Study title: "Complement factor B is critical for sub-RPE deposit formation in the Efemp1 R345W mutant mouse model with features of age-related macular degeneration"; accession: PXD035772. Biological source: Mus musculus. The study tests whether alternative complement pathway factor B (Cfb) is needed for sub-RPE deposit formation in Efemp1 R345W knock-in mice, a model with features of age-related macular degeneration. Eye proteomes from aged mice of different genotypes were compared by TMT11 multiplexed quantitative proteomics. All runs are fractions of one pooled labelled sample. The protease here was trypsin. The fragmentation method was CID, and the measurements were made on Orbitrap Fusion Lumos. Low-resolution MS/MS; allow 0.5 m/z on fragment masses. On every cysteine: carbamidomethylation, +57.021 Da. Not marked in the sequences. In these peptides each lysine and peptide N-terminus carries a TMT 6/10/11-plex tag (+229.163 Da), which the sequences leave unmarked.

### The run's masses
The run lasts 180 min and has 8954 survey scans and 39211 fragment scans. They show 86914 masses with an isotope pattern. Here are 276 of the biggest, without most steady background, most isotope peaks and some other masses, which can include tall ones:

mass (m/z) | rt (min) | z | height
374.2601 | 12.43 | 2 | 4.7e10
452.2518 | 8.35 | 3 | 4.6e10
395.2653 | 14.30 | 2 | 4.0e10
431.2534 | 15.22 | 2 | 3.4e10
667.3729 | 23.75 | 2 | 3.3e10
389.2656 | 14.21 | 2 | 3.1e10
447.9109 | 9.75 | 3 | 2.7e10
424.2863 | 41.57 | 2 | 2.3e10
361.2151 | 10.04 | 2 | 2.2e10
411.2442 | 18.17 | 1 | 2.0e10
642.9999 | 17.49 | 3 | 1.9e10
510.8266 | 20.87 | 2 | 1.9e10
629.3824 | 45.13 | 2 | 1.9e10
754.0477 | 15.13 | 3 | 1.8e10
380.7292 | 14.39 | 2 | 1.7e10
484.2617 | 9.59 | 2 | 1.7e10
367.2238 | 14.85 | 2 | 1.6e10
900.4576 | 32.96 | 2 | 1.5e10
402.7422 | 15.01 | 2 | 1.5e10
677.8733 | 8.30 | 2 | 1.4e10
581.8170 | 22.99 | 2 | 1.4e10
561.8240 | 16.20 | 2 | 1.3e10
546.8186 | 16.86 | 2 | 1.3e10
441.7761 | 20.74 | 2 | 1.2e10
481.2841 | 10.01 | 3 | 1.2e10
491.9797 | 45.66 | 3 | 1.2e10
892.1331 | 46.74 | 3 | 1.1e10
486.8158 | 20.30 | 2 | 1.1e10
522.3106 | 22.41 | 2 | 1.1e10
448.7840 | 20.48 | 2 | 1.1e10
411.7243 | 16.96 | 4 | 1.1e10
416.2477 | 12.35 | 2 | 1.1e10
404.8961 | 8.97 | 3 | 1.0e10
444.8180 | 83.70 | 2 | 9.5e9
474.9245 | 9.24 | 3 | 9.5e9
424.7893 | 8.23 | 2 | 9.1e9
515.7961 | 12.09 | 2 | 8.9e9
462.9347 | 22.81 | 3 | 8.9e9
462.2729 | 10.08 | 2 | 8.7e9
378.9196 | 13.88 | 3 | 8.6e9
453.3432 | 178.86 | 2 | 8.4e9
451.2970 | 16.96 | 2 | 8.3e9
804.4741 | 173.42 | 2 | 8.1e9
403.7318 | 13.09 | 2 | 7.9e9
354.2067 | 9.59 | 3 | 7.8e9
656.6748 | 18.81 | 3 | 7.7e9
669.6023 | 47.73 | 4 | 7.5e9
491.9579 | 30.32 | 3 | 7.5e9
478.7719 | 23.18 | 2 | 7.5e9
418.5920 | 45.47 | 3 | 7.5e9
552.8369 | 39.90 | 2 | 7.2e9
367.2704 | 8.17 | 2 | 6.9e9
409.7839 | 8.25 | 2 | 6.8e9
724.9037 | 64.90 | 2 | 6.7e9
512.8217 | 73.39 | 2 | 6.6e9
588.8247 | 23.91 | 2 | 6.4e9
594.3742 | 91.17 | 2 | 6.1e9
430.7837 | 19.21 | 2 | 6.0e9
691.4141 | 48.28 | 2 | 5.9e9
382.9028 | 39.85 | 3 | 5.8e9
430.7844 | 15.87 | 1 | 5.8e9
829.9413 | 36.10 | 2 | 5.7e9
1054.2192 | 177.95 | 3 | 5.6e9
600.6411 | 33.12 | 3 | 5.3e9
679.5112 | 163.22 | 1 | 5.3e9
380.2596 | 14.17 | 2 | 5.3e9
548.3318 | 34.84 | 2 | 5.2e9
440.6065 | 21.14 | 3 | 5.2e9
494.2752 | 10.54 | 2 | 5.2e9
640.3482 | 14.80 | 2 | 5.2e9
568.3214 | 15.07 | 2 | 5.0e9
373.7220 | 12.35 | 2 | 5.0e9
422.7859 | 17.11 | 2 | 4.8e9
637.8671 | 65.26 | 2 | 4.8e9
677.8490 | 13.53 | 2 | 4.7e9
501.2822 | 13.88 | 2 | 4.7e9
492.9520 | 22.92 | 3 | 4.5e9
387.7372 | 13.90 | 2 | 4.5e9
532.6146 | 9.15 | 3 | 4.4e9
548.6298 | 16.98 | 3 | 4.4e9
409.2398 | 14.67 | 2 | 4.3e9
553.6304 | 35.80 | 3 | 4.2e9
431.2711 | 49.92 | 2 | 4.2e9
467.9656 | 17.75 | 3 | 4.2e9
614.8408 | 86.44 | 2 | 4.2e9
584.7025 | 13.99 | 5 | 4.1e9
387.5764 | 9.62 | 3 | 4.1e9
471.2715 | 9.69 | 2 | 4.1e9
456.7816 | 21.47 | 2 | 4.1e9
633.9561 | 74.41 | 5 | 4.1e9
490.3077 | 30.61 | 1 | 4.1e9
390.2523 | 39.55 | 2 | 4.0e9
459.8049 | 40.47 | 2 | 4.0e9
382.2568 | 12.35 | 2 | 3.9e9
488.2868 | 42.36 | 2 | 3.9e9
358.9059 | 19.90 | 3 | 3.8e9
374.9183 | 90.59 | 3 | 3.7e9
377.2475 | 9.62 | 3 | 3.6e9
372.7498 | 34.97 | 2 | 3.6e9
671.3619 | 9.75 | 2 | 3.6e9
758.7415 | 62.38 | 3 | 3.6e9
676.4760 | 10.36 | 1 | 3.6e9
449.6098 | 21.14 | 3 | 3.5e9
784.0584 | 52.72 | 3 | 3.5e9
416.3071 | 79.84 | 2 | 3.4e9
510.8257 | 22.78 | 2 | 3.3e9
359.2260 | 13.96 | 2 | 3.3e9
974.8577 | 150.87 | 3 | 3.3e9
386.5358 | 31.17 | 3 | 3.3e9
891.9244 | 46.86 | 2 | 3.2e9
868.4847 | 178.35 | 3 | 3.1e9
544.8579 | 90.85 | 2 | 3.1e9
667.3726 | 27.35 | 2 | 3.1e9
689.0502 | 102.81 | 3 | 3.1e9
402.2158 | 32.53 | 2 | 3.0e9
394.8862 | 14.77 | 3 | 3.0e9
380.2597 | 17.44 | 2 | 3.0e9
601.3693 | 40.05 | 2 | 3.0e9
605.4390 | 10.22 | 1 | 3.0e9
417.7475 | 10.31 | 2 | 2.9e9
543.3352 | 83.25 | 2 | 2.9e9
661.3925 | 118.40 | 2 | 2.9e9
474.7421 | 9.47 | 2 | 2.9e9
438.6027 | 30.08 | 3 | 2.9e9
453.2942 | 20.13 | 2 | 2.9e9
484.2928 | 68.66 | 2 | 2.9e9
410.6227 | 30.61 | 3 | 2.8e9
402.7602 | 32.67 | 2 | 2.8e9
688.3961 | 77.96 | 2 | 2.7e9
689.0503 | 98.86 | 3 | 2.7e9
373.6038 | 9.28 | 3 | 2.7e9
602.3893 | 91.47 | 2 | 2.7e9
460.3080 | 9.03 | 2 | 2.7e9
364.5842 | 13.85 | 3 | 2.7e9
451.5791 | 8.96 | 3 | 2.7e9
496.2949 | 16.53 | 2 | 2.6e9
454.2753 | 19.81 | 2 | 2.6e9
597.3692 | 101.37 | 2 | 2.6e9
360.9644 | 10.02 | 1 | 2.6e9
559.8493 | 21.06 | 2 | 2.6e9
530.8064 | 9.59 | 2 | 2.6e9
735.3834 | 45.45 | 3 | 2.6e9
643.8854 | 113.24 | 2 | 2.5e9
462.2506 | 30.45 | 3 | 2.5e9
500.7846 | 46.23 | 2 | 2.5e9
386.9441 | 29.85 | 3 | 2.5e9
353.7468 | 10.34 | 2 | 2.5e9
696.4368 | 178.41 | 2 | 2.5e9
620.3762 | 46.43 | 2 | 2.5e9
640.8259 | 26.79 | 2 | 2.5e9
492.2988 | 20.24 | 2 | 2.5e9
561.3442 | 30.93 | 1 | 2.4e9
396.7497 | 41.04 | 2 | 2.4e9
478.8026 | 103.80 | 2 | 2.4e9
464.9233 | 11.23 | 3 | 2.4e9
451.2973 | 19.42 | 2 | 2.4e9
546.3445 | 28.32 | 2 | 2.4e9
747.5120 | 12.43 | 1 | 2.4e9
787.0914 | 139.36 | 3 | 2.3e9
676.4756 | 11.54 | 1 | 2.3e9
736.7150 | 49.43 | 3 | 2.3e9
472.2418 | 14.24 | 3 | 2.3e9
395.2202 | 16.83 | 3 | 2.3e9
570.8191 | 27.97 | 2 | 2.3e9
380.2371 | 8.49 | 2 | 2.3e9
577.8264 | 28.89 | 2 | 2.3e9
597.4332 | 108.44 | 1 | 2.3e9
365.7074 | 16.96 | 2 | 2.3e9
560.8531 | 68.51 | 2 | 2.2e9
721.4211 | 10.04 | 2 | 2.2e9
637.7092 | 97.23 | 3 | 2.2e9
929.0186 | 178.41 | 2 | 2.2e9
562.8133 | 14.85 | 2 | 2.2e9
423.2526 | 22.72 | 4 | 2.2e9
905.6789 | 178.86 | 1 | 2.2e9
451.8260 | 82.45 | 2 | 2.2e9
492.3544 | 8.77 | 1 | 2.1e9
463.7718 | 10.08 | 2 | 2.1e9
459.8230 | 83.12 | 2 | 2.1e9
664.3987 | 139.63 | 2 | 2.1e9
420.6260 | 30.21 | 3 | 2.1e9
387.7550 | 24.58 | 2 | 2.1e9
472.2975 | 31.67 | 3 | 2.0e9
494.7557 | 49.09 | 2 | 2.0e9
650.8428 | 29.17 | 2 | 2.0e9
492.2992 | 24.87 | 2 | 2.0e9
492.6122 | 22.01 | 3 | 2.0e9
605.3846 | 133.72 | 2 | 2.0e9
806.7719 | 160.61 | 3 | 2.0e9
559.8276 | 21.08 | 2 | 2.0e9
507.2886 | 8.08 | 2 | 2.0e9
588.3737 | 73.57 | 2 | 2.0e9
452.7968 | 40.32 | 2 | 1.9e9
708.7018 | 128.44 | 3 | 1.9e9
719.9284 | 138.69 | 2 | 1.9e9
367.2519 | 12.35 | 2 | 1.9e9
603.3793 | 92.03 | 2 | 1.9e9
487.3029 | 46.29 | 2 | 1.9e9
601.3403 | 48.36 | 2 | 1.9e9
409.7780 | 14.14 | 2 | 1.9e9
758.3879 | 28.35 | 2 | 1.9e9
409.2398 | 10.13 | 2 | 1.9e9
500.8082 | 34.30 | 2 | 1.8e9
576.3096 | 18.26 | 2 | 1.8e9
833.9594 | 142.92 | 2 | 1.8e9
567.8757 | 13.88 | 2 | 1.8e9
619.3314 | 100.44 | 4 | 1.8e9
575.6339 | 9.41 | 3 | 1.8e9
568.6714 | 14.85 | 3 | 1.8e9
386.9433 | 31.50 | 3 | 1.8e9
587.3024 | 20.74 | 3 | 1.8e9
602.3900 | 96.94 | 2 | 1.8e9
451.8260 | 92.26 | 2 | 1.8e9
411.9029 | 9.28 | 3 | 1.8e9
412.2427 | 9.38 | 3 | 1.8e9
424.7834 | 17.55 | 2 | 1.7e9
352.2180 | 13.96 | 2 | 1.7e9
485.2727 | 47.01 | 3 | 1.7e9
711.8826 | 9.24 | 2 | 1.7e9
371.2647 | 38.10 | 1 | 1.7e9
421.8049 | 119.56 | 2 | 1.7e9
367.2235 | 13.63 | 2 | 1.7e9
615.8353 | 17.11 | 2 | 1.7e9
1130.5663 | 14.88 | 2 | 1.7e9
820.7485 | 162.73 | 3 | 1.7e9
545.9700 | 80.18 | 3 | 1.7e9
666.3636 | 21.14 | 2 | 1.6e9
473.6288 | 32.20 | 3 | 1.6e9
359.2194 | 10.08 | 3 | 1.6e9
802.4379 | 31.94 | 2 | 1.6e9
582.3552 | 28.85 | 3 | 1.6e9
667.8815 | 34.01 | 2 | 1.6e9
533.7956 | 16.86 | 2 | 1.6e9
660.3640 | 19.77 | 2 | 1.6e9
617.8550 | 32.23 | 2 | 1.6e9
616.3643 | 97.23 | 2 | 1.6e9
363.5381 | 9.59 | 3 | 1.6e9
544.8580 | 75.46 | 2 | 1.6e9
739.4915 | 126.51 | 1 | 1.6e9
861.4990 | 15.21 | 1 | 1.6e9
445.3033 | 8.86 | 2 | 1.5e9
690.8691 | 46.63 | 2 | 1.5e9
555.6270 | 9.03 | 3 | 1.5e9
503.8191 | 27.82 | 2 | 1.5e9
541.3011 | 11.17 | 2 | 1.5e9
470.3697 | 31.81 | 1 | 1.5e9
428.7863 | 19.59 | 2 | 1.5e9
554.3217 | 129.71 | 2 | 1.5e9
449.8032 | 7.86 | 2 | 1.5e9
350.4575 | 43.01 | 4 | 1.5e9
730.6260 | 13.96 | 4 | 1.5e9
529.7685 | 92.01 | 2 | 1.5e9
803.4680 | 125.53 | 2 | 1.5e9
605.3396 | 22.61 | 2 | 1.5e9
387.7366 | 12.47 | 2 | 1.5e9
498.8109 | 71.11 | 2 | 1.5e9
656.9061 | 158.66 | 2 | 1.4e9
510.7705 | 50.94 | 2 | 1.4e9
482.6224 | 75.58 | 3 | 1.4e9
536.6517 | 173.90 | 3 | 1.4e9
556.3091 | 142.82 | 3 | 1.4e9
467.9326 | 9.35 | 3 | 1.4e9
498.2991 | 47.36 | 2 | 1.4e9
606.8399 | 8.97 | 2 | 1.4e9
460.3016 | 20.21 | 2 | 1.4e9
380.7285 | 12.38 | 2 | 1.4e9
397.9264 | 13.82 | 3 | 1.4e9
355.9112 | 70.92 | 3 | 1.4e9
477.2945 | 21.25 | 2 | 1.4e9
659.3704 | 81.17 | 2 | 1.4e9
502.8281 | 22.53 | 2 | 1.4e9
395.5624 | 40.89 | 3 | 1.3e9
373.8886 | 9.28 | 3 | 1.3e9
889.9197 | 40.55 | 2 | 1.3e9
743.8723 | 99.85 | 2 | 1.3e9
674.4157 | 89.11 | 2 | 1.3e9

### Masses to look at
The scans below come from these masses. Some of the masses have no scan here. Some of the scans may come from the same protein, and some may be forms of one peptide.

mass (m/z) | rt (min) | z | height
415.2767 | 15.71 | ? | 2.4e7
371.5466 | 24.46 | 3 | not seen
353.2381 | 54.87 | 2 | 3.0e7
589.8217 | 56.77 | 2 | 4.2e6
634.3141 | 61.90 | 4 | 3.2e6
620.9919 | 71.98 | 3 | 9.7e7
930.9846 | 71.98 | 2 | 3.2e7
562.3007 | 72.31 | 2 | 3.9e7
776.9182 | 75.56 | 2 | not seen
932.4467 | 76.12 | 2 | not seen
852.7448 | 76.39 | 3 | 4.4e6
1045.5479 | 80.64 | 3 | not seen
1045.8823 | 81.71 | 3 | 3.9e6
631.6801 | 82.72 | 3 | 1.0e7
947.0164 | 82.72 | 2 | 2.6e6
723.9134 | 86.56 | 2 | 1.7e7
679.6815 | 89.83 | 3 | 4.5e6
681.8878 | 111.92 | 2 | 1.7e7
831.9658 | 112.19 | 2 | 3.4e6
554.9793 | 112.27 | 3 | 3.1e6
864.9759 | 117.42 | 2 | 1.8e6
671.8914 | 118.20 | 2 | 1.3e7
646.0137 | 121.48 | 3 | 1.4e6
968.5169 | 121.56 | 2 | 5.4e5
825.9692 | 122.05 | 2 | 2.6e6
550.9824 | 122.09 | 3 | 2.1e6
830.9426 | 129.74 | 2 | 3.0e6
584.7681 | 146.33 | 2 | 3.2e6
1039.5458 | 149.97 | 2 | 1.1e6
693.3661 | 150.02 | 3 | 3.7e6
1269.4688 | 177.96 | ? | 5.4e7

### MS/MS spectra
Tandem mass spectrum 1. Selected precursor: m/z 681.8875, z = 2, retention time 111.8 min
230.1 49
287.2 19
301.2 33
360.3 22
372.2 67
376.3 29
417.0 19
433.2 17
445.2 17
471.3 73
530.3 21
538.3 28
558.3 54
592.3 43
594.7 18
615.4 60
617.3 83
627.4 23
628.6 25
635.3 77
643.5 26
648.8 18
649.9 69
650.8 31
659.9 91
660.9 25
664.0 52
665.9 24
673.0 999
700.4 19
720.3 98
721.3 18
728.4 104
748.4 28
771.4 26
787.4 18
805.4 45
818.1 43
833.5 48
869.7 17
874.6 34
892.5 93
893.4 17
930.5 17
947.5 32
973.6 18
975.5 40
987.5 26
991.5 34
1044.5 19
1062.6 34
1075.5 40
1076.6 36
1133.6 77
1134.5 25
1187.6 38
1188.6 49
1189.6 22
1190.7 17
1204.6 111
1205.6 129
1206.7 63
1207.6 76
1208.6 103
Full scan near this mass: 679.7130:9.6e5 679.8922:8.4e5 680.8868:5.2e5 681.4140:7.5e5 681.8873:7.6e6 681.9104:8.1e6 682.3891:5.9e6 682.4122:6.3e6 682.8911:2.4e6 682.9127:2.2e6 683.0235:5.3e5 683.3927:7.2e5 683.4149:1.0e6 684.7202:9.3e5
Proposed sequence: GTGFQLNQLR
Est. probability: 99%
Source protein: Inhibitor of carbonic anhydrase (Inhca, Q9DBD0)
Explained peaks: a2+ (360.3), y4+ (530.3), b4+ (592.3), y5+ (643.5), prec-H2O++ (673.0), b5+ (720.3), b5+ 13C (721.3), y6+ (771.4), a6+ (805.4), b6+ (833.5), b7+ (947.5), y8+ (975.5), b8+ (1075.5), b9+ (1188.6), b9+ 13C (1189.6)

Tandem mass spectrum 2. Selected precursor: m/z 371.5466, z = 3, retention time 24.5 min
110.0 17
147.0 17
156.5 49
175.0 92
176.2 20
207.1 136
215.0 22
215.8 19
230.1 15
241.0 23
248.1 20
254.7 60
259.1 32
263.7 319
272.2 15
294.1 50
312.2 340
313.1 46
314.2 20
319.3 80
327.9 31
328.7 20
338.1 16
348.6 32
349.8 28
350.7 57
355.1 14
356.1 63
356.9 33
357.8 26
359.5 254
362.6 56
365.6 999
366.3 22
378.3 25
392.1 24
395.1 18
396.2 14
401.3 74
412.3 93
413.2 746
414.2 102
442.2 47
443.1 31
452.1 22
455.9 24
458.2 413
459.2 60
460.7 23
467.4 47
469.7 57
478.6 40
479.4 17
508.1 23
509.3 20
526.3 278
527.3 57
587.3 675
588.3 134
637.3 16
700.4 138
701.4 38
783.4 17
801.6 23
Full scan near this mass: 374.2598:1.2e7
Proposed sequence: EVELTHR
Est. probability: 99%
Source protein: U4/U6 small nuclear ribonucleoprotein Prp3 (Prpf3, Q922U1)
Explained peaks: Imm-H (110.0), y2++ (156.5), y1+ (175.0), y3++ (207.1), y4++ (263.7), y2+ (312.2), y5-H2O++ (319.3), b4++ (350.7), prec-H2O+++ (365.6), b5++ (401.3), y3+ (413.2), y3+ 13C (414.2), b2+ (458.2), b2+ 13C (459.2), b6++ (469.7), y4+ (526.3), y4+ 13C (527.3), b3+ (587.3), b3+ 13C (588.3), b4+ (700.4), b4+ 13C (701.4), b5+ (801.6)

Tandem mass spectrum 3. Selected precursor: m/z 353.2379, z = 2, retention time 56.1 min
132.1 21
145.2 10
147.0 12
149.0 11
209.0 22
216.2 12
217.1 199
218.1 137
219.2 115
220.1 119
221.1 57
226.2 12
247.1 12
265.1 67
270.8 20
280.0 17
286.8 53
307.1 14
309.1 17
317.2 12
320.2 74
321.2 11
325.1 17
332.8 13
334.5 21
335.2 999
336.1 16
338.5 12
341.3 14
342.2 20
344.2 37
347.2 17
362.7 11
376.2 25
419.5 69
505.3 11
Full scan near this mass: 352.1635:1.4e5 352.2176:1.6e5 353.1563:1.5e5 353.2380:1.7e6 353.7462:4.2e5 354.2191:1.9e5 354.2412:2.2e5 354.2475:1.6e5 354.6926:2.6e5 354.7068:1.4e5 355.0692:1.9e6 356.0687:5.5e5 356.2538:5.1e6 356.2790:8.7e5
Proposed sequence: unknown

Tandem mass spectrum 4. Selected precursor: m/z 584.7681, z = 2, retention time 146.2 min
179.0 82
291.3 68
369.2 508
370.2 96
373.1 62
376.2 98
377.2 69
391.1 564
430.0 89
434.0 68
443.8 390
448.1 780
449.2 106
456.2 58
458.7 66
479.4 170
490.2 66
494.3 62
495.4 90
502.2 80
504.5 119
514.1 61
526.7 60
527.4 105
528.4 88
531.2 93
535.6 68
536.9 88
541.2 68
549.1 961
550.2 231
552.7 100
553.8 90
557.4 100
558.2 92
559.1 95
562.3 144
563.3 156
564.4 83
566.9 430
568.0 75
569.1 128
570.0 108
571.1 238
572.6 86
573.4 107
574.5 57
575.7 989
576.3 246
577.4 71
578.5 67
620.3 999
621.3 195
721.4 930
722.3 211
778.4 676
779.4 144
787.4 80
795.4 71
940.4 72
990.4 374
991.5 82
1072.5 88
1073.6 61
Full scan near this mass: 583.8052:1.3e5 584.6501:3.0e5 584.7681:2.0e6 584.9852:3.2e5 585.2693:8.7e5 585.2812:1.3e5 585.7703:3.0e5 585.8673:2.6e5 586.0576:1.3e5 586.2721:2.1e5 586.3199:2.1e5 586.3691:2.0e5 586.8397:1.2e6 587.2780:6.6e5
Proposed sequence: FGWTGPDC
Est. probability: 99%
Source protein: L-dopachrome tautomerase (Dct, P29812)
Explained peaks: y1+ (179.0), y3-H2O+ (373.1), b1+ (377.2), y3+ (391.1), y4+ (448.1), y4+ 13C (449.2), y5+ (549.1), y5+ 13C (550.2), prec-H2O++ (575.7), b3+ (620.3), b3+ 13C (621.3), b4+ (721.4), b4+ 13C (722.3), b5+ (778.4), b5+ 13C (779.4), b7+ (990.4), b7+ 13C (991.5)

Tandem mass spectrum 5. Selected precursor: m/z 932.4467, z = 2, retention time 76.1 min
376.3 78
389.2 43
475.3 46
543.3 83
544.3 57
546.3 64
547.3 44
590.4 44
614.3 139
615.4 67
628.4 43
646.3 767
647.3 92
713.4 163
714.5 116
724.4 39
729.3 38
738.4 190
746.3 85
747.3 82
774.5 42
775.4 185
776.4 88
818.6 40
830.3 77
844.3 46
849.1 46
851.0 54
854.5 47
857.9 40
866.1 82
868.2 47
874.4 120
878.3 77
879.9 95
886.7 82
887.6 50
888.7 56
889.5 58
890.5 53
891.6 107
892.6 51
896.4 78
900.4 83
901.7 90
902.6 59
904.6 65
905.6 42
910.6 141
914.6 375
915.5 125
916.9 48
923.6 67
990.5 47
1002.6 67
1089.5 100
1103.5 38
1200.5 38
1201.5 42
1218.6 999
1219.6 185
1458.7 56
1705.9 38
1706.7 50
Proposed sequence: GQCAEVQTDTRPWS
Est. probability: 99%
Source protein: L-dopachrome tautomerase (Dct, P29812)
Explained peaks: y3+ (389.2), y5+ or b4+ (646.3), b11++ (738.4), b5+ (775.4), b5+ 13C (776.4), b6+ (874.4), b13++ (879.9), prec-H2O++ (923.6), y8+ (990.5), b7+ (1002.6), y9+ (1089.5), b8+ (1103.5), y10+ (1218.6), y10+ 13C (1219.6), b11-NH3+ (1458.7)

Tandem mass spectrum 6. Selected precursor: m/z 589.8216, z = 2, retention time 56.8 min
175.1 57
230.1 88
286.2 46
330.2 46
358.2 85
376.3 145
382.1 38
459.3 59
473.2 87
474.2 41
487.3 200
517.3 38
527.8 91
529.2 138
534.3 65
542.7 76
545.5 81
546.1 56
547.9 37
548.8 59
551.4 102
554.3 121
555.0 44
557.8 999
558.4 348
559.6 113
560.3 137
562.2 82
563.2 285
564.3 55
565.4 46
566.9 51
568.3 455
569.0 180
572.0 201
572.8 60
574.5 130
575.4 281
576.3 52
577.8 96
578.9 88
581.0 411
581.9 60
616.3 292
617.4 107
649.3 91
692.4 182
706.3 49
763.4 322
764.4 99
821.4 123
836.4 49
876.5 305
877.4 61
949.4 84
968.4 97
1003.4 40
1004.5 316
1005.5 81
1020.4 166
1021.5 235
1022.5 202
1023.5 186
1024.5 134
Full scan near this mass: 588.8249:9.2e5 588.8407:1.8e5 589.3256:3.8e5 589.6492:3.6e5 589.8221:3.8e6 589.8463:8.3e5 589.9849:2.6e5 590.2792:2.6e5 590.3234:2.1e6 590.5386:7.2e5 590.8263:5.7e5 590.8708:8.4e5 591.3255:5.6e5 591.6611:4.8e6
Proposed sequence: QEEFLQR
Est. probability: 99%
Source protein: Serine/threonine-protein kinase MRCK gamma (Cdc42bpg, Q80UW5) (or a close relative)
Explained peaks: y1+ (175.1), y2-NH3+ (286.2), a1+ (330.2), b1+ (358.2), a2+ (459.3), b2+ (487.3), y4+ (563.2), y4+ 13C (564.3), prec-H2O++ (581.0), b3+ (616.3), b3+ 13C (617.4), y5+ (692.4), b4+ (763.4), b4+ 13C (764.4), y6+ (821.4), b5+ (876.5), b5+ 13C (877.4), b6+ (1004.5), b6+ 13C (1005.5)

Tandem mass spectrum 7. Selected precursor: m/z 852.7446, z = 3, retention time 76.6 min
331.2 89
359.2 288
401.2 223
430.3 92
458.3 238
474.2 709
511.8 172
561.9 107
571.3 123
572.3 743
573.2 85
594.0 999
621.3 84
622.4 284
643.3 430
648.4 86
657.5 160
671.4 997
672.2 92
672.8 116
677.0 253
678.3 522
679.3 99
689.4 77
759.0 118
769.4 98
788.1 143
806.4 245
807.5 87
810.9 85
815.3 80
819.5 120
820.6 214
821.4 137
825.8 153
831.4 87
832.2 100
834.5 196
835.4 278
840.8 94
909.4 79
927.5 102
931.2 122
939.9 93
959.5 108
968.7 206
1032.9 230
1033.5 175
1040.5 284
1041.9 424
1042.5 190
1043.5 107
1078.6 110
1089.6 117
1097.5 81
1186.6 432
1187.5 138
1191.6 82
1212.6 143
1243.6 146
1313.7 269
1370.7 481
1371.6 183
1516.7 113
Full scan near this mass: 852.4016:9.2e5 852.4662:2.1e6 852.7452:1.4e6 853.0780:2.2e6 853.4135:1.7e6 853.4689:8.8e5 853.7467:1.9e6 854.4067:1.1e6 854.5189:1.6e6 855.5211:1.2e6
Proposed sequence: GNP(ox)GPTGTIGDTGPP(ox)GLQGM(ox)P(ox)GER
Est. probability: 70%
Source protein: Collagen alpha-2(V) chain (Col5a2, Q3U962), if the peptide is right
Explained peaks: b2+ (401.2), y4+ (474.2), b4+ (571.3), y11++ (594.0), y5+ (621.3), y12++ (622.4), b12-H2O++ (648.4), b12++ (657.5), y13++ (672.8), b13-H2O++ (677.0), y6+ (678.3), y6+ 13C (679.3), y15++ (759.0), b6+ (769.4), y7+ (806.4), y7+ 13C (807.5), y16++ (815.3), b16++ (819.5), b8-H2O+ (909.4), b8+ (927.5), b18++ (939.9), b19-H2O++ or y9-NH3+ (959.5), b19++ (968.7), b9+ (1040.5), b20++ (1041.9), y22++ (1078.6), y10+ (1089.6), b10+ (1097.5), y11+ (1186.6), y11+ 13C (1187.5), b23++ (1191.6), b11+ (1212.6), y12+ (1243.6), b12+ (1313.7), b13+ (1370.7), b13+ 13C (1371.6), y15+ (1516.7)

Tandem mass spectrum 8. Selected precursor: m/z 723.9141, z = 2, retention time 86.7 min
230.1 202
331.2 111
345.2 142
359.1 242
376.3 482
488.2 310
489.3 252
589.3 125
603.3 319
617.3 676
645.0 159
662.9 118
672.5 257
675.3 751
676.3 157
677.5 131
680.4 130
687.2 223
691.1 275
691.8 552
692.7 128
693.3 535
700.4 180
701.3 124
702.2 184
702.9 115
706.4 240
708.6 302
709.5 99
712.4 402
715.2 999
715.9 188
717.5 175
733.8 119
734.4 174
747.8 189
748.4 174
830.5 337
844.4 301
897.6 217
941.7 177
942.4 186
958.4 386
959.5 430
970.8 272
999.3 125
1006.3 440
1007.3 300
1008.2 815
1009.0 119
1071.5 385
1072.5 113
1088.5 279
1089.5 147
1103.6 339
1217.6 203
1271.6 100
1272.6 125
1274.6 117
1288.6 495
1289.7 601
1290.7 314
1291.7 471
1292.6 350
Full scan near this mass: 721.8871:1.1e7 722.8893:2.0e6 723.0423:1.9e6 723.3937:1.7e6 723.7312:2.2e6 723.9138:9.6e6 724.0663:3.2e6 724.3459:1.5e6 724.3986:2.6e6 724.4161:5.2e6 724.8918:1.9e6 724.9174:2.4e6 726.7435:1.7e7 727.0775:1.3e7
Proposed sequence: EEEINNLK
Est. probability: 99%
Source protein: Rho-associated protein kinase 1 (Rock1, P70335)
Explained peaks: a1+ (331.2), y1+ (376.3), b2+ (488.2), y2+ (489.3), a3+ (589.3), y3+ (603.3), b3+ (617.3), prec-H2O++ (715.2), y4+ (717.5), y5+ (830.5), b5+ (844.4), b6+ (958.4), y6+ (959.5), b7+ (1071.5), b7+ 13C (1072.5), y7+ (1088.5), y7+ 13C (1089.5)

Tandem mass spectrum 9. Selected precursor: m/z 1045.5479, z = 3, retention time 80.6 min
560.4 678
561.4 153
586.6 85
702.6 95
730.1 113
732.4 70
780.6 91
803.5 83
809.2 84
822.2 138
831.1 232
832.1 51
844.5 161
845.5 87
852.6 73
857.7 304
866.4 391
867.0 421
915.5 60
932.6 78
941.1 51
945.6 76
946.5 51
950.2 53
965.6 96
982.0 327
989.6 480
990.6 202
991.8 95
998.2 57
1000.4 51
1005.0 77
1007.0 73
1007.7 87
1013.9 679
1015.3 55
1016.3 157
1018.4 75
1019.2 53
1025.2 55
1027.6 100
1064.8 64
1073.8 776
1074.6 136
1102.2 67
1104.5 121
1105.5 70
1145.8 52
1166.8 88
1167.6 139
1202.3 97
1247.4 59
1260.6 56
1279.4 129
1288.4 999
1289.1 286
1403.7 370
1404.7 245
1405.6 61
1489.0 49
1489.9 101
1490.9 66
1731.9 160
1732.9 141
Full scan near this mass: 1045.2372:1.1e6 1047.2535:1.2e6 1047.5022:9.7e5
Proposed sequence: TQEKPEGTETTAPTTN(deam)GSLGDPSK
Est. probability: 98%
Source protein: LIM and cysteine-rich domains protein 1 (Lmcd1, Q8VEE1)
Explained peaks: y3+ (560.4), y3+ 13C (561.4), b6++ (586.6), y12++ (702.6), b9++ (730.1), y5+ (732.4), b10++ (780.6), b11++ (831.1), y6+ (845.5), b12-H2O++ (857.7), b12++ (866.4), y7+ (932.6), b4+ (945.6), b4+ 13C (946.5), b14++ (965.6), y8+ (989.6), y8+ 13C (990.6), b15-H2O++ (1007.0), b15++ (1016.3), b16++ (1073.8), b17++ (1102.2), y9+ (1104.5), y9+ 13C (1105.5), b18++ (1145.8), b19++ (1202.3), b21++ (1288.4), y12+ (1403.7), y12+ 13C (1404.7), b12+ (1731.9), b12+ 13C (1732.9)

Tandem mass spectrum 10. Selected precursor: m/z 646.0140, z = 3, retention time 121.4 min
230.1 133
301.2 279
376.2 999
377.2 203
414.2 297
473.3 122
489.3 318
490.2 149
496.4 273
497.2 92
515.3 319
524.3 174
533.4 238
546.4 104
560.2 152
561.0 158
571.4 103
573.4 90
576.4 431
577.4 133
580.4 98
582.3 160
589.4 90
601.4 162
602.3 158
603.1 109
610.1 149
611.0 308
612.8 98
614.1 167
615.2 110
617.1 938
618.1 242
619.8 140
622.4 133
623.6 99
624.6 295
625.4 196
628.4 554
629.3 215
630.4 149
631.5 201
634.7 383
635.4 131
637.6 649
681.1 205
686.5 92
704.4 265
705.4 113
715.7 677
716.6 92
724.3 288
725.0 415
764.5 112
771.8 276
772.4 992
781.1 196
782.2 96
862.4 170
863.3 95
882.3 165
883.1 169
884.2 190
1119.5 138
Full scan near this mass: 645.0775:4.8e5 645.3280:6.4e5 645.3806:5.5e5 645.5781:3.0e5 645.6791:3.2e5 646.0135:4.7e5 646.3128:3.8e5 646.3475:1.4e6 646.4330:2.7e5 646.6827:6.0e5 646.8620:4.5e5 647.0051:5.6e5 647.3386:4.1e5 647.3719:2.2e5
Proposed sequence: SSEEAEEQLQSLK
Est. probability: 99%
Source protein: Coiled-coil domain-containing protein 141 (Ccdc141, E9Q8Q6)
Explained peaks: y1+ (376.2), y1+ 13C (377.2), y6++ (473.3), y2+ (489.3), b7++ (496.4), b3-H2O+ (515.3), b3+ (533.4), b8++ (560.2), y3+ (576.4), y3+ 13C (577.4), b9++ (617.1), y9++ (637.6), b10++ (681.1), y4+ (704.4), y4+ 13C (705.4), b11++ (724.3), b12++ (781.1), b6+ (862.4), b6+ 13C (863.3), b8+ (1119.5)

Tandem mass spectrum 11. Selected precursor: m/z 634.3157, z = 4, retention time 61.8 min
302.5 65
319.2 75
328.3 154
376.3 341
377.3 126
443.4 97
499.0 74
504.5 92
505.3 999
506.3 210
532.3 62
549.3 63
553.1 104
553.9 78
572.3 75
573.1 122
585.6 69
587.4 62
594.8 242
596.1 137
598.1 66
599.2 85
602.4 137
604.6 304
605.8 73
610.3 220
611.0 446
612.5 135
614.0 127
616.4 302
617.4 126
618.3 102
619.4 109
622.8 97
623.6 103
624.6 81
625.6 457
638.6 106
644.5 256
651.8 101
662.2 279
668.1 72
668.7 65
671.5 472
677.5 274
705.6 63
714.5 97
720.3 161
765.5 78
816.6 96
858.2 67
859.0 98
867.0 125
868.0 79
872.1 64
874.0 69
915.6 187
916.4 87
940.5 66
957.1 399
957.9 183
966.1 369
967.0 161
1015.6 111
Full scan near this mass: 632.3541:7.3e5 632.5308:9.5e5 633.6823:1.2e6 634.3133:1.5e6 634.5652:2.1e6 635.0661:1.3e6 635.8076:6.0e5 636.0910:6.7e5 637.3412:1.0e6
Proposed sequence: SHNSFTCQVTHEGDTVEK
Est. probability: 99%
Source protein: Ig lambda-2 chain C region (Iglc2, P01844) (or a close relative)
Explained peaks: b4++ (328.3), y1+ (376.3), y1+ 13C (377.3), y2+ (505.3), y2+ 13C (506.3), b7++ (532.3), y3+ (604.6), y3+ 13C (605.8), b14+++ (611.0), y9++ (622.8), b15+++ (644.5), y4+ (705.6), y12++ (816.6), y13++ (867.0), b14++ (915.6), y14++ (940.5), b15-H2O++ (957.1), b15++ (966.1), b16++ (1015.6)

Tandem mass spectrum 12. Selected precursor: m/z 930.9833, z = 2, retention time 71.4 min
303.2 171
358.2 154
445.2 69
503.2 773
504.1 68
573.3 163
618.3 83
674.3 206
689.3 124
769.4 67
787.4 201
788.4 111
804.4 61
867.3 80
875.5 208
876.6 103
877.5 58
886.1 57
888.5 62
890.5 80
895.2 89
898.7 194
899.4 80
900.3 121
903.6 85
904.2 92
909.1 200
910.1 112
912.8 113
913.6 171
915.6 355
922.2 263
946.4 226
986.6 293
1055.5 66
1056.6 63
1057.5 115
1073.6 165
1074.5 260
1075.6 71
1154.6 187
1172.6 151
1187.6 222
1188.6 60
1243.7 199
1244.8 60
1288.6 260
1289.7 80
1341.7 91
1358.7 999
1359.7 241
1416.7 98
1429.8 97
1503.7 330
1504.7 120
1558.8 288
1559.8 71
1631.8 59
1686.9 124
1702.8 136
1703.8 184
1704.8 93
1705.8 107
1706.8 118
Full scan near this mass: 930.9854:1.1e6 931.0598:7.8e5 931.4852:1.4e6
Proposed sequence: QSQTLQASVADAEQR
Est. probability: 99%
Source protein: Keratin, type II cytoskeletal 4 (Krt4, P07744) (or a close relative)
Explained peaks: y2+ (303.2), b1+ (358.2), b2+ (445.2), y4+ (503.2), y4+ 13C (504.1), b3+ (573.3), y5+ (618.3), b4+ (674.3), y6+ (689.3), b5-H2O+ (769.4), b5+ (787.4), y7+ (788.4), y8+ (875.5), y8+ 13C (876.6), b6+ (915.6), prec-H2O++ (922.2), y9+ (946.4), b7+ (986.6), b8-H2O+ (1055.5), y10-NH3+ (1057.5), b8+ (1073.6), y10+ (1074.5), y10+ 13C (1075.6), b9-H2O+ (1154.6), b9+ (1172.6), y11+ (1187.6), y11+ 13C (1188.6), b10+ (1243.7), b10+ 13C (1244.8), y12+ (1288.6), y12+ 13C (1289.7), b11-NH3+ (1341.7), b11+ (1358.7), b11+ 13C (1359.7), y13+ (1416.7), b12+ (1429.8), y14+ (1503.7), y14+ 13C (1504.7), b13+ (1558.8), b13+ 13C (1559.8), b14+ (1686.9)

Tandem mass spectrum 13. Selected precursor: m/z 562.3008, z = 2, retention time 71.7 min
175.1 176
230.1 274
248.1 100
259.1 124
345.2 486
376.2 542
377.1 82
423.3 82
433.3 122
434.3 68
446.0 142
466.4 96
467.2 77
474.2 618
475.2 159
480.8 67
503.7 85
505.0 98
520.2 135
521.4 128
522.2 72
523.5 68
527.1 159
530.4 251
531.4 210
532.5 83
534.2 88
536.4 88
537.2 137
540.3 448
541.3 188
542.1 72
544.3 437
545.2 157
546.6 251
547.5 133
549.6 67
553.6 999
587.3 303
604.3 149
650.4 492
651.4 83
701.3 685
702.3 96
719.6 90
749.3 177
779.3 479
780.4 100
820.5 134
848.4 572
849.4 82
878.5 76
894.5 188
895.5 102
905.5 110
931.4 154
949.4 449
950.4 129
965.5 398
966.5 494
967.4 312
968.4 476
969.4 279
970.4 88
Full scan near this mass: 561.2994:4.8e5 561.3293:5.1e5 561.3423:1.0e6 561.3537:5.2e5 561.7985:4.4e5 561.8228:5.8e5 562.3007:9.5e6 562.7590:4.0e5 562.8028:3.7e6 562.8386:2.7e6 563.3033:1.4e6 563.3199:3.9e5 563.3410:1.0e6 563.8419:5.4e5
Proposed sequence: DEINFTR
Est. probability: 99%
Source protein: Keratin, type II cytoskeletal 4 (Krt4, P07744) (or a close relative)
Explained peaks: y1+ (175.1), y2-NH3+ (259.1), b1+ (345.2), y3+ (423.3), b2+ (474.2), b2+ 13C (475.2), y4-NH3+ (520.2), y4+ (537.2), prec-H2O++ (553.6), b3+ (587.3), y5+ (650.4), y5+ 13C (651.4), b4+ (701.3), b4+ 13C (702.3), y6+ (779.3), y6+ 13C (780.4), b5+ (848.4), b5+ 13C (849.4), b6-H2O+ (931.4), b6+ (949.4), b6+ 13C (950.4)

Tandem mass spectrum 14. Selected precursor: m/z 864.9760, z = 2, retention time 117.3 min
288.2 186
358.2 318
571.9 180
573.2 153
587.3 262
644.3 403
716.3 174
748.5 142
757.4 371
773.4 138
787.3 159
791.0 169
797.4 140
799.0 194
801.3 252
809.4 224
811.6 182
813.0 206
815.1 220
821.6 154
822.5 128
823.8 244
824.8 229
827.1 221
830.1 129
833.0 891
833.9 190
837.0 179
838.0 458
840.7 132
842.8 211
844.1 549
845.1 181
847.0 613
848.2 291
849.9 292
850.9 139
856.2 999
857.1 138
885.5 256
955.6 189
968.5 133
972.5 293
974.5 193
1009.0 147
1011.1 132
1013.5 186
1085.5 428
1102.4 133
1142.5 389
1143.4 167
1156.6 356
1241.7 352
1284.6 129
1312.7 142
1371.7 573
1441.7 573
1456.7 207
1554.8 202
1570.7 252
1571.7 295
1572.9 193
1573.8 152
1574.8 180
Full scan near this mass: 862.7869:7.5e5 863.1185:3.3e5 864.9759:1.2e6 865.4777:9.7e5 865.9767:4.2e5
Proposed sequence: QSQALQQEVAELR
Est. probability: 99%
Source protein: Serine/threonine-protein kinase MRCK gamma (Cdc42bpg, Q80UW5)
Explained peaks: y2+ (288.2), b1+ (358.2), b3+ (573.2), y5+ (587.3), b4+ (644.3), y6+ (716.3), b5+ (757.4), prec-H2O++ (856.2), b6+ (885.5), y8+ (972.5), b7+ (1013.5), y9+ (1085.5), b8+ (1142.5), b8+ 13C (1143.4), y10+ (1156.6), b9+ (1241.7), y11+ (1284.6), b10+ (1312.7), y12+ (1371.7), b11+ (1441.7), b12+ (1554.8)

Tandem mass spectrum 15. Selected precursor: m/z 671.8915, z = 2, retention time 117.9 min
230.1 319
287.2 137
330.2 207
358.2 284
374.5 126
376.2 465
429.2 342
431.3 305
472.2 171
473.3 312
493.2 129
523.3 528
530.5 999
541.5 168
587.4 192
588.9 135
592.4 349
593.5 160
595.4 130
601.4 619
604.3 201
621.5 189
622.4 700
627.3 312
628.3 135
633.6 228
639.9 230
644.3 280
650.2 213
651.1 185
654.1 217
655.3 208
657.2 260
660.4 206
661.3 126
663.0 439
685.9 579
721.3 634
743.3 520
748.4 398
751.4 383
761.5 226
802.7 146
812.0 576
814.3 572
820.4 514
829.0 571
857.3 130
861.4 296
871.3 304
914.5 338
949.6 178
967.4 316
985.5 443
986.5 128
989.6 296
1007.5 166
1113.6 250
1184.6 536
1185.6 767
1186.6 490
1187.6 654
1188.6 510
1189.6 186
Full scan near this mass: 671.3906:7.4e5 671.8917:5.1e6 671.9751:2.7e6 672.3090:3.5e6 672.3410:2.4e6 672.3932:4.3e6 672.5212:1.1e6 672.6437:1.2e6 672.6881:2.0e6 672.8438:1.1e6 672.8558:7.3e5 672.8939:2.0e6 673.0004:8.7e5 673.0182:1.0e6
Proposed sequence: GAAYEVFK
Est. probability: 99%
Source protein: ATP-dependent translocase ABCB1 (Abcb1a, P21447)
Explained peaks: b1+ (287.2), a2+ (330.2), b2+ (358.2), y1+ (376.2), b3+ (429.2), y6++ (493.2), y2+ (523.3), b4+ (592.4), b4+ 13C (593.5), y3-H2O+ (604.3), y3+ (622.4), prec-H2O++ (663.0), b5+ (721.3), y4+ (751.4), b6+ (820.4), y5+ (914.5), b7-H2O+ (949.6), b7+ (967.4), y6+ (985.5), y6+ 13C (986.5)

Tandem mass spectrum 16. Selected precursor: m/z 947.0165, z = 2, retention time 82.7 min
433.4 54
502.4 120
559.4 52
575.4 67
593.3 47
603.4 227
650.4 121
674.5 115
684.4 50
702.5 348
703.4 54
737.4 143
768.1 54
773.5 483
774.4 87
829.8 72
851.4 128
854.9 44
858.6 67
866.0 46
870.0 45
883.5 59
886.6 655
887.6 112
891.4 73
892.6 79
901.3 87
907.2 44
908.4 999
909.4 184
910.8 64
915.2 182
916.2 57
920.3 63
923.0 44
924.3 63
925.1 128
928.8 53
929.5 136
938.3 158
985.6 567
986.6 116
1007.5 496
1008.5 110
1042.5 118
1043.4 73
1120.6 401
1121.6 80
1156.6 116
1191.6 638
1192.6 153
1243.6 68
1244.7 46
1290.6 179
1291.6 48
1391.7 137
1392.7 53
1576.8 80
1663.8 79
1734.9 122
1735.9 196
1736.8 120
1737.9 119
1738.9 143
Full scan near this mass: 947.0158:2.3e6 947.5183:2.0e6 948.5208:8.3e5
Proposed sequence: SGQTVALVGNSGCGK
Est. probability: 99%
Source protein: ATP-dependent translocase ABCB1 (Abcb1a, P21447) (or a close relative)
Explained peaks: y2+ (433.4), b3+ (502.4), y3+ (593.3), b4+ (603.4), y4+ (650.4), a5+ (674.5), b5-H2O+ (684.4), b5+ (702.5), b5+ 13C (703.4), y5+ (737.4), b6+ (773.5), b6+ 13C (774.4), y6+ (851.4), a7+ (858.6), b7+ (886.6), b7+ 13C (887.6), y7-NH3+ (891.4), y7+ (908.4), y7+ 13C (909.4), prec-H2O++ (938.3), b8+ (985.6), b8+ 13C (986.6), y8+ (1007.5), y8+ 13C (1008.5), b9+ (1042.5), b9+ 13C (1043.4), y9+ (1120.6), y9+ 13C (1121.6), b10+ (1156.6), y10+ (1191.6), y10+ 13C (1192.6), b11+ (1243.6), b11+ 13C (1244.7), y11+ (1290.6), y11+ 13C (1291.6), y12+ (1391.7), y12+ 13C (1392.7), y14+ (1576.8)

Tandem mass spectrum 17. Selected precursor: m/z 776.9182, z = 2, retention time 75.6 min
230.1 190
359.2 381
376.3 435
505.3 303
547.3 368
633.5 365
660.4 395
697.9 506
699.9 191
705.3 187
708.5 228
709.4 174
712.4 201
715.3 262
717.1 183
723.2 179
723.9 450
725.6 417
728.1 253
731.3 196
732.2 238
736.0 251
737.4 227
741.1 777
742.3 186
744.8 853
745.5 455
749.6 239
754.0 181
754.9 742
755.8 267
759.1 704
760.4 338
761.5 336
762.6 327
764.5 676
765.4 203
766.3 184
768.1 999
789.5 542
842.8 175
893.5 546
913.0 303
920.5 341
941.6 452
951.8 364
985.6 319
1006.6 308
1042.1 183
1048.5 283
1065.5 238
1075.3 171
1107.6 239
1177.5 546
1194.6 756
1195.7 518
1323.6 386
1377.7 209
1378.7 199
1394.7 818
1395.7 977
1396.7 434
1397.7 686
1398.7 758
Proposed sequence: ESTLEMQEK
Est. probability: 99%
Source protein: Coiled-coil domain-containing protein 141 (Ccdc141, E9Q8Q6)
Explained peaks: b1+ (359.2), y1+ (376.3), y2+ (505.3), b3+ (547.3), y3+ (633.5), b4+ (660.4), y4+ (764.5), y4+ 13C (765.4), prec-H2O++ (768.1), b5+ (789.5), y5+ (893.5), b6+ (920.5), y6+ (1006.6), b7+ (1048.5), y7+ (1107.6), b8+ (1177.5), y8+ (1194.6), y8+ 13C (1195.7)

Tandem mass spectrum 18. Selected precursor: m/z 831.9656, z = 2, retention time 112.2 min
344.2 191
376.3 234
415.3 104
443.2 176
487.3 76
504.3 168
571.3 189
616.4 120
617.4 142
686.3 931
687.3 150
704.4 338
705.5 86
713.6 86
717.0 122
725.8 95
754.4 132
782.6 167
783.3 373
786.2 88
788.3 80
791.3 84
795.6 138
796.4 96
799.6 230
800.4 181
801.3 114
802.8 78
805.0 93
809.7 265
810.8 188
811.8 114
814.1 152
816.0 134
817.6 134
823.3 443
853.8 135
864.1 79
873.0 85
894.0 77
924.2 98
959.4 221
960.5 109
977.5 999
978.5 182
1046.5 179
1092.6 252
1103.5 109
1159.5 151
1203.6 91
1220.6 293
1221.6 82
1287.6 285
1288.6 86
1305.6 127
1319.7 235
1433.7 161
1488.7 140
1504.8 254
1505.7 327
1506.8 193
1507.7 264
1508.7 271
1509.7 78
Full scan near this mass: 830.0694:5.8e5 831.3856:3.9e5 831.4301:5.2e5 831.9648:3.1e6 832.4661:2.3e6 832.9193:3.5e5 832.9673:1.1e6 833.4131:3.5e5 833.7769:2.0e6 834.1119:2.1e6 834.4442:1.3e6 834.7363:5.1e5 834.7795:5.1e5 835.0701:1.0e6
Proposed sequence: NVQDCLSLQK
Est. probability: 99%
Source protein: L-dopachrome tautomerase (Dct, P29812)
Explained peaks: b1+ (344.2), y1+ (376.3), a2+ (415.3), b2+ (443.2), y2-NH3+ (487.3), y2+ (504.3), b3+ (571.3), y3+ (617.4), b4+ (686.3), b4+ 13C (687.3), y4+ (704.4), y4+ 13C (705.5), y5+ (817.6), prec-H2O++ (823.3), b6+ (959.4), y6+ (977.5), y6+ 13C (978.5), b7+ (1046.5), y7+ (1092.6), b8+ (1159.5), y8-NH3+ (1203.6), y8+ (1220.6), y8+ 13C (1221.6), b9+ (1287.6), b9+ 13C (1288.6), y9+ (1319.7)

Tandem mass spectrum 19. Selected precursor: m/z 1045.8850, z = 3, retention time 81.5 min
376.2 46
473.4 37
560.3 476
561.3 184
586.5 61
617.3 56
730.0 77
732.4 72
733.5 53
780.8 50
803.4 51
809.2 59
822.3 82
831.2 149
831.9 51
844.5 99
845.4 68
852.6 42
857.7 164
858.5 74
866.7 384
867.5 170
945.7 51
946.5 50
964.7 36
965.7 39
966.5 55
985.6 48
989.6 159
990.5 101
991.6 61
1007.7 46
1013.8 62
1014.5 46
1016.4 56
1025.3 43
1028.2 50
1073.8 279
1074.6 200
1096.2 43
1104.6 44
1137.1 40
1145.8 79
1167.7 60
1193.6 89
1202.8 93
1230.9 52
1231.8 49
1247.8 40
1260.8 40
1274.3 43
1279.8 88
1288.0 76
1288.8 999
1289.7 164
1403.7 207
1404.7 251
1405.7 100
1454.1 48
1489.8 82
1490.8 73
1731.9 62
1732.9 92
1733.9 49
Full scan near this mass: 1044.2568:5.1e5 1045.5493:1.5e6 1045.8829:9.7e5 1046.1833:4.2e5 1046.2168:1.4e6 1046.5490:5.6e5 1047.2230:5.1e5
Proposed sequence: TQEKPEGTETTAPTTN(deam)GSLGDPSK as its M+1 isotope
Est. probability: 90%
Source protein: LIM and cysteine-rich domains protein 1 (Lmcd1, Q8VEE1)
Explained peaks: y1+ (376.2), b4++ (473.4), y3+ (560.3), y3+ 13C (561.3), b6++ (586.5), y5+ (732.4), b11++ (831.2), b12-H2O++ (857.7), b12++ (866.7), b14++ (965.7), y8+ (989.6), y8+ 13C (990.5), b16++ (1073.8), y9+ (1104.6), b18++ (1145.8), b20++ (1230.9), y21++ (1274.3), y12+ (1403.7), b12+ (1731.9)

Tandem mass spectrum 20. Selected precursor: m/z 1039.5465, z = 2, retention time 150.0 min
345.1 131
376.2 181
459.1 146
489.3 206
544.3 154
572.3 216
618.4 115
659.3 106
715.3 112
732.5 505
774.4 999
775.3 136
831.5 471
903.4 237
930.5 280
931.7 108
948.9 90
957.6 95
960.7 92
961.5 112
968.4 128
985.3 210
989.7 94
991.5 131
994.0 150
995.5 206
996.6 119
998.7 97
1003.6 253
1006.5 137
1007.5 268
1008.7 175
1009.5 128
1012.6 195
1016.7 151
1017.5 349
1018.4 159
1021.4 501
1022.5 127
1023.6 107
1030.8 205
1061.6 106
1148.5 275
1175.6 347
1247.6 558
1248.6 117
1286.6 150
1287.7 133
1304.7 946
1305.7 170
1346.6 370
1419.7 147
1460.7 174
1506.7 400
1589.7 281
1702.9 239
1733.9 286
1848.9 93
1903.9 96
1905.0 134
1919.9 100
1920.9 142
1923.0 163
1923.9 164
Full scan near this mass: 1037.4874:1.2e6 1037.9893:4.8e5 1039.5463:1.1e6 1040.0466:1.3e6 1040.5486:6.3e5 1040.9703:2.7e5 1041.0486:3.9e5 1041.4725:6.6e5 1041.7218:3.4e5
Proposed sequence: DNISDENMVVNELK
Est. probability: 99%
Source protein: Acetyl-coenzyme A synthetase 2-like, mitochondrial (Acss1, Q99NB1)
Explained peaks: b1+ (345.1), y1+ (376.2), b2+ (459.1), y2+ (489.3), a3+ (544.3), b3+ (572.3), y3+ (618.4), b4+ (659.3), y4+ (732.5), b5+ (774.4), b5+ 13C (775.3), y5+ (831.5), b6+ (903.4), y6+ (930.5), b7+ (1017.5), b7+ 13C (1018.4), prec-H2O++ (1030.8), y7+ (1061.6), b8+ (1148.5), y8+ (1175.6), b9+ (1247.6), b9+ 13C (1248.6), y9-H2O+ (1286.6), y9+ (1304.7), y9+ 13C (1305.7), b10+ (1346.6), y10+ (1419.7), b11+ (1460.7), y11+ (1506.7), b12+ (1589.7), b13+ (1702.9), y13+ (1733.9)

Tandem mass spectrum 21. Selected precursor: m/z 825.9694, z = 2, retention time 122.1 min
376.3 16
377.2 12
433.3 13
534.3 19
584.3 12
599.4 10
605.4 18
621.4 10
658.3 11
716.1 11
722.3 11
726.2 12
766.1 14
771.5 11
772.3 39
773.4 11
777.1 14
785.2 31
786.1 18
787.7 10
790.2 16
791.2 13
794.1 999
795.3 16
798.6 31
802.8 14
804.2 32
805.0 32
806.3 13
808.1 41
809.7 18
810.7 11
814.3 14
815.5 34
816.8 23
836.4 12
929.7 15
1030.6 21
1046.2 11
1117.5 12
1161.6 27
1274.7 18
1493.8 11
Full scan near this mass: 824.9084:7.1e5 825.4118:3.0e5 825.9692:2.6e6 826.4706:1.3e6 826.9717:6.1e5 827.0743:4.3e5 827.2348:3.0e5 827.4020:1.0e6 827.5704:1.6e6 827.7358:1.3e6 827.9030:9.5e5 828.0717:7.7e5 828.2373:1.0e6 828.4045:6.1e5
Proposed sequence: M(ox)IMTNPIATGK
Est. probability: 90%
Source protein: LIM and cysteine-rich domains protein 1 (Lmcd1, Q8VEE1)
Explained peaks: y1+ (376.3), y2+ (433.3), y3+ (534.3), y4+ (605.4), y6-NH3+ (798.6), y6+ (815.5), prec-H2O++ (816.8), y8+ (1030.6), y9+ (1161.6)

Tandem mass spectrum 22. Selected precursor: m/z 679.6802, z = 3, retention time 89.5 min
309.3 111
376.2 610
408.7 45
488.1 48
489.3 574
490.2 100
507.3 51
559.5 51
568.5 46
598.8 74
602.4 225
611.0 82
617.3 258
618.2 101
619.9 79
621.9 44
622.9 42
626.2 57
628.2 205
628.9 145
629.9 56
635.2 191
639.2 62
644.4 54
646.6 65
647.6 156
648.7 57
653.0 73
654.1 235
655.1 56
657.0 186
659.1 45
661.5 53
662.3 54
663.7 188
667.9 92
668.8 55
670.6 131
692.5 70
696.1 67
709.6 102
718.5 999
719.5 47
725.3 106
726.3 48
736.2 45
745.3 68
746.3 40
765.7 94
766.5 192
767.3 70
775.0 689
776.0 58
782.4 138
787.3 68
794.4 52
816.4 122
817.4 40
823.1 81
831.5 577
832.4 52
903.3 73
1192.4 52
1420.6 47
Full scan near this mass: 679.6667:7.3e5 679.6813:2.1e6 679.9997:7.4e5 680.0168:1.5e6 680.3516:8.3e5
Proposed sequence: TNGDQASCENELLK
Est. probability: 99%
Source protein: Insulin receptor (Insr, P15208)
Explained peaks: b4++ (309.3), y1+ (376.2), y2+ (489.3), y2+ 13C (490.2), y3+ (602.4), b4+ (617.3), b4+ 13C (618.2), b10++ (654.1), b11-H2O++ (709.6), b11++ (718.5), b5+ (745.3), b5+ 13C (746.3), b12++ (775.0), b6+ (816.4), b6+ 13C (817.4), b13++ (831.5), b7+ (903.3), b9+ (1192.4)

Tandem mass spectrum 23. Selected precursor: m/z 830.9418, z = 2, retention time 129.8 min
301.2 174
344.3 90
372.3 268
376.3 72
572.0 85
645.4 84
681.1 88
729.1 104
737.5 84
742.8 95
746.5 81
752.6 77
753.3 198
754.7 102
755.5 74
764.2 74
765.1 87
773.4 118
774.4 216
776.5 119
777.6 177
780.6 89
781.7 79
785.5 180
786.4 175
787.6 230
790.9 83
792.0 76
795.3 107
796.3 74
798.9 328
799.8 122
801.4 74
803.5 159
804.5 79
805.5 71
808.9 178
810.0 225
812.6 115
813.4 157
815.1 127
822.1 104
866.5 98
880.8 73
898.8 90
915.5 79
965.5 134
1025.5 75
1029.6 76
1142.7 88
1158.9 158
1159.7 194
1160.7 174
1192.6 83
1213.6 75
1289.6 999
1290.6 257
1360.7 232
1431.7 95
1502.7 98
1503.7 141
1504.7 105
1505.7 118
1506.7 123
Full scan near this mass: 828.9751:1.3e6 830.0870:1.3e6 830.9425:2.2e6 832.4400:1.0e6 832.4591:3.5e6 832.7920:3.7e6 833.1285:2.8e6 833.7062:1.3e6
Proposed sequence: AAPGGGFQNIACLR
Est. probability: 99%
Source protein: tRNA (guanine-N(7)-)-methyltransferase (Mettl1, Q9Z120)
Explained peaks: b1+ (301.2), a2+ (344.3), b2+ (372.3), y12++ (645.4), y13++ (681.1), y6+ (746.5), b7+ (787.6), prec-H2O++ (822.1), b8+ (915.5), b9+ (1029.6), b10+ (1142.7), y11+ (1192.6), b11+ (1213.6), y12+ (1289.6), y12+ 13C (1290.6), y13+ (1360.7)

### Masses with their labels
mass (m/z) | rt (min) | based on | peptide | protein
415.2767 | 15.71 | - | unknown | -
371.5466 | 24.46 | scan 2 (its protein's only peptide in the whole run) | EVELTHR | Prpf3 (rests on one peptide)
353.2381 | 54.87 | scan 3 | unknown | -
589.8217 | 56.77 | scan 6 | QEEFLQR | Cdc42bpg (or a close relative)
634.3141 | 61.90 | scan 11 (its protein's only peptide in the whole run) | SHNSFTCQVTHEGDTVEK | Iglc2 (or a close relative) (rests on one peptide)
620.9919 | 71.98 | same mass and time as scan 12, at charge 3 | QSQTLQASVADAEQR | Krt4 (or a close relative)
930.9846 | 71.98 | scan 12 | QSQTLQASVADAEQR | Krt4 (or a close relative)
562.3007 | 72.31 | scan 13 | DEINFTR | Krt4 (or a close relative)
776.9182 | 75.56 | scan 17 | ESTLEMQEK | Ccdc141
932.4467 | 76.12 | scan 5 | GQCAEVQTDTRPWS | Dct
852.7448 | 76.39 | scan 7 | GNP(ox)GPTGTIGDTGPP(ox)GLQGM(ox)P(ox)GER (uncertain) | Col5a2, if the peptide is right
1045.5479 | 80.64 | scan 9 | TQEKPEGTETTAPTTN(deam)GSLGDPSK | Lmcd1
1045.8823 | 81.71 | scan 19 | TQEKPEGTETTAPTTN(deam)GSLGDPSK as its M+1 isotope | Lmcd1
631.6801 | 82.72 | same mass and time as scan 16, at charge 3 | SGQTVALVGNSGCGK | Abcb1a (or a close relative)
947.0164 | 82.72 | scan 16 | SGQTVALVGNSGCGK | Abcb1a (or a close relative)
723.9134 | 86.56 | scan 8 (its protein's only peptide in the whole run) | EEEINNLK | Rock1 (rests on one peptide)
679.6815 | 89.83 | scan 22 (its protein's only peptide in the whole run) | TNGDQASCENELLK | Insr (rests on one peptide)
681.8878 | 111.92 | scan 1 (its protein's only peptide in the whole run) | GTGFQLNQLR | Inhca (rests on one peptide)
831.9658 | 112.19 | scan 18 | NVQDCLSLQK | Dct
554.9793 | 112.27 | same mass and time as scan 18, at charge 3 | NVQDCLSLQK | Dct
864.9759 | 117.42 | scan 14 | QSQALQQEVAELR | Cdc42bpg
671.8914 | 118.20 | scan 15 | GAAYEVFK | Abcb1a
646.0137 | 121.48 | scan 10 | SSEEAEEQLQSLK | Ccdc141
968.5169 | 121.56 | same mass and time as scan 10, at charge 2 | SSEEAEEQLQSLK | Ccdc141
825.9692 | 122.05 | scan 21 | M(ox)IMTNPIATGK | Lmcd1
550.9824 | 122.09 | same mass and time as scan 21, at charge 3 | M(ox)IMTNPIATGK | Lmcd1
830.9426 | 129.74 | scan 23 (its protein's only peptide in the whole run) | AAPGGGFQNIACLR | Mettl1 (rests on one peptide)
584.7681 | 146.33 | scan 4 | FGWTGPDC | Dct
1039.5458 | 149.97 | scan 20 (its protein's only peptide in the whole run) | DNISDENMVVNELK | Acss1 (rests on one peptide)
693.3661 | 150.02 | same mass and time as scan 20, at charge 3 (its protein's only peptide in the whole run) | DNISDENMVVNELK | Acss1 (rests on one peptide)
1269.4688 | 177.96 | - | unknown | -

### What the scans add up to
- Scans 4, 5 and 18: 3 peptides of L-dopachrome tautomerase (Dct, P29812). These scans cover residues 59-72, 111-118 and 324-333 of its 517 residues.
- Scans 6 and 14: 2 peptides of Serine/threonine-protein kinase MRCK gamma (Cdc42bpg, Q80UW5). These scans cover residues 520-526 and 782-794 of its 1551 residues. 1 of the peptides could also come from a close relative.
- Scans 9, 19 and 21: 2 peptides of LIM and cysteine-rich domains protein 1 (Lmcd1, Q8VEE1). These scans cover residues 99-109 and 214-237 of its 365 residues.
- Scans 10 and 17: 2 peptides of Coiled-coil domain-containing protein 141 (Ccdc141, E9Q8Q6). These scans cover residues 570-582 and 1341-1349 of its 1531 residues.
- Scans 12 and 13: 2 peptides of Keratin, type II cytoskeletal 4 (Krt4, P07744). These scans cover residues 276-282 and 384-398 of its 525 residues.
- Scans 15 and 16: 2 peptides of ATP-dependent translocase ABCB1 (Abcb1a, P21447). These scans cover residues 356-363 and 415-429 of its 1276 residues. 1 of the peptides could also come from a close relative.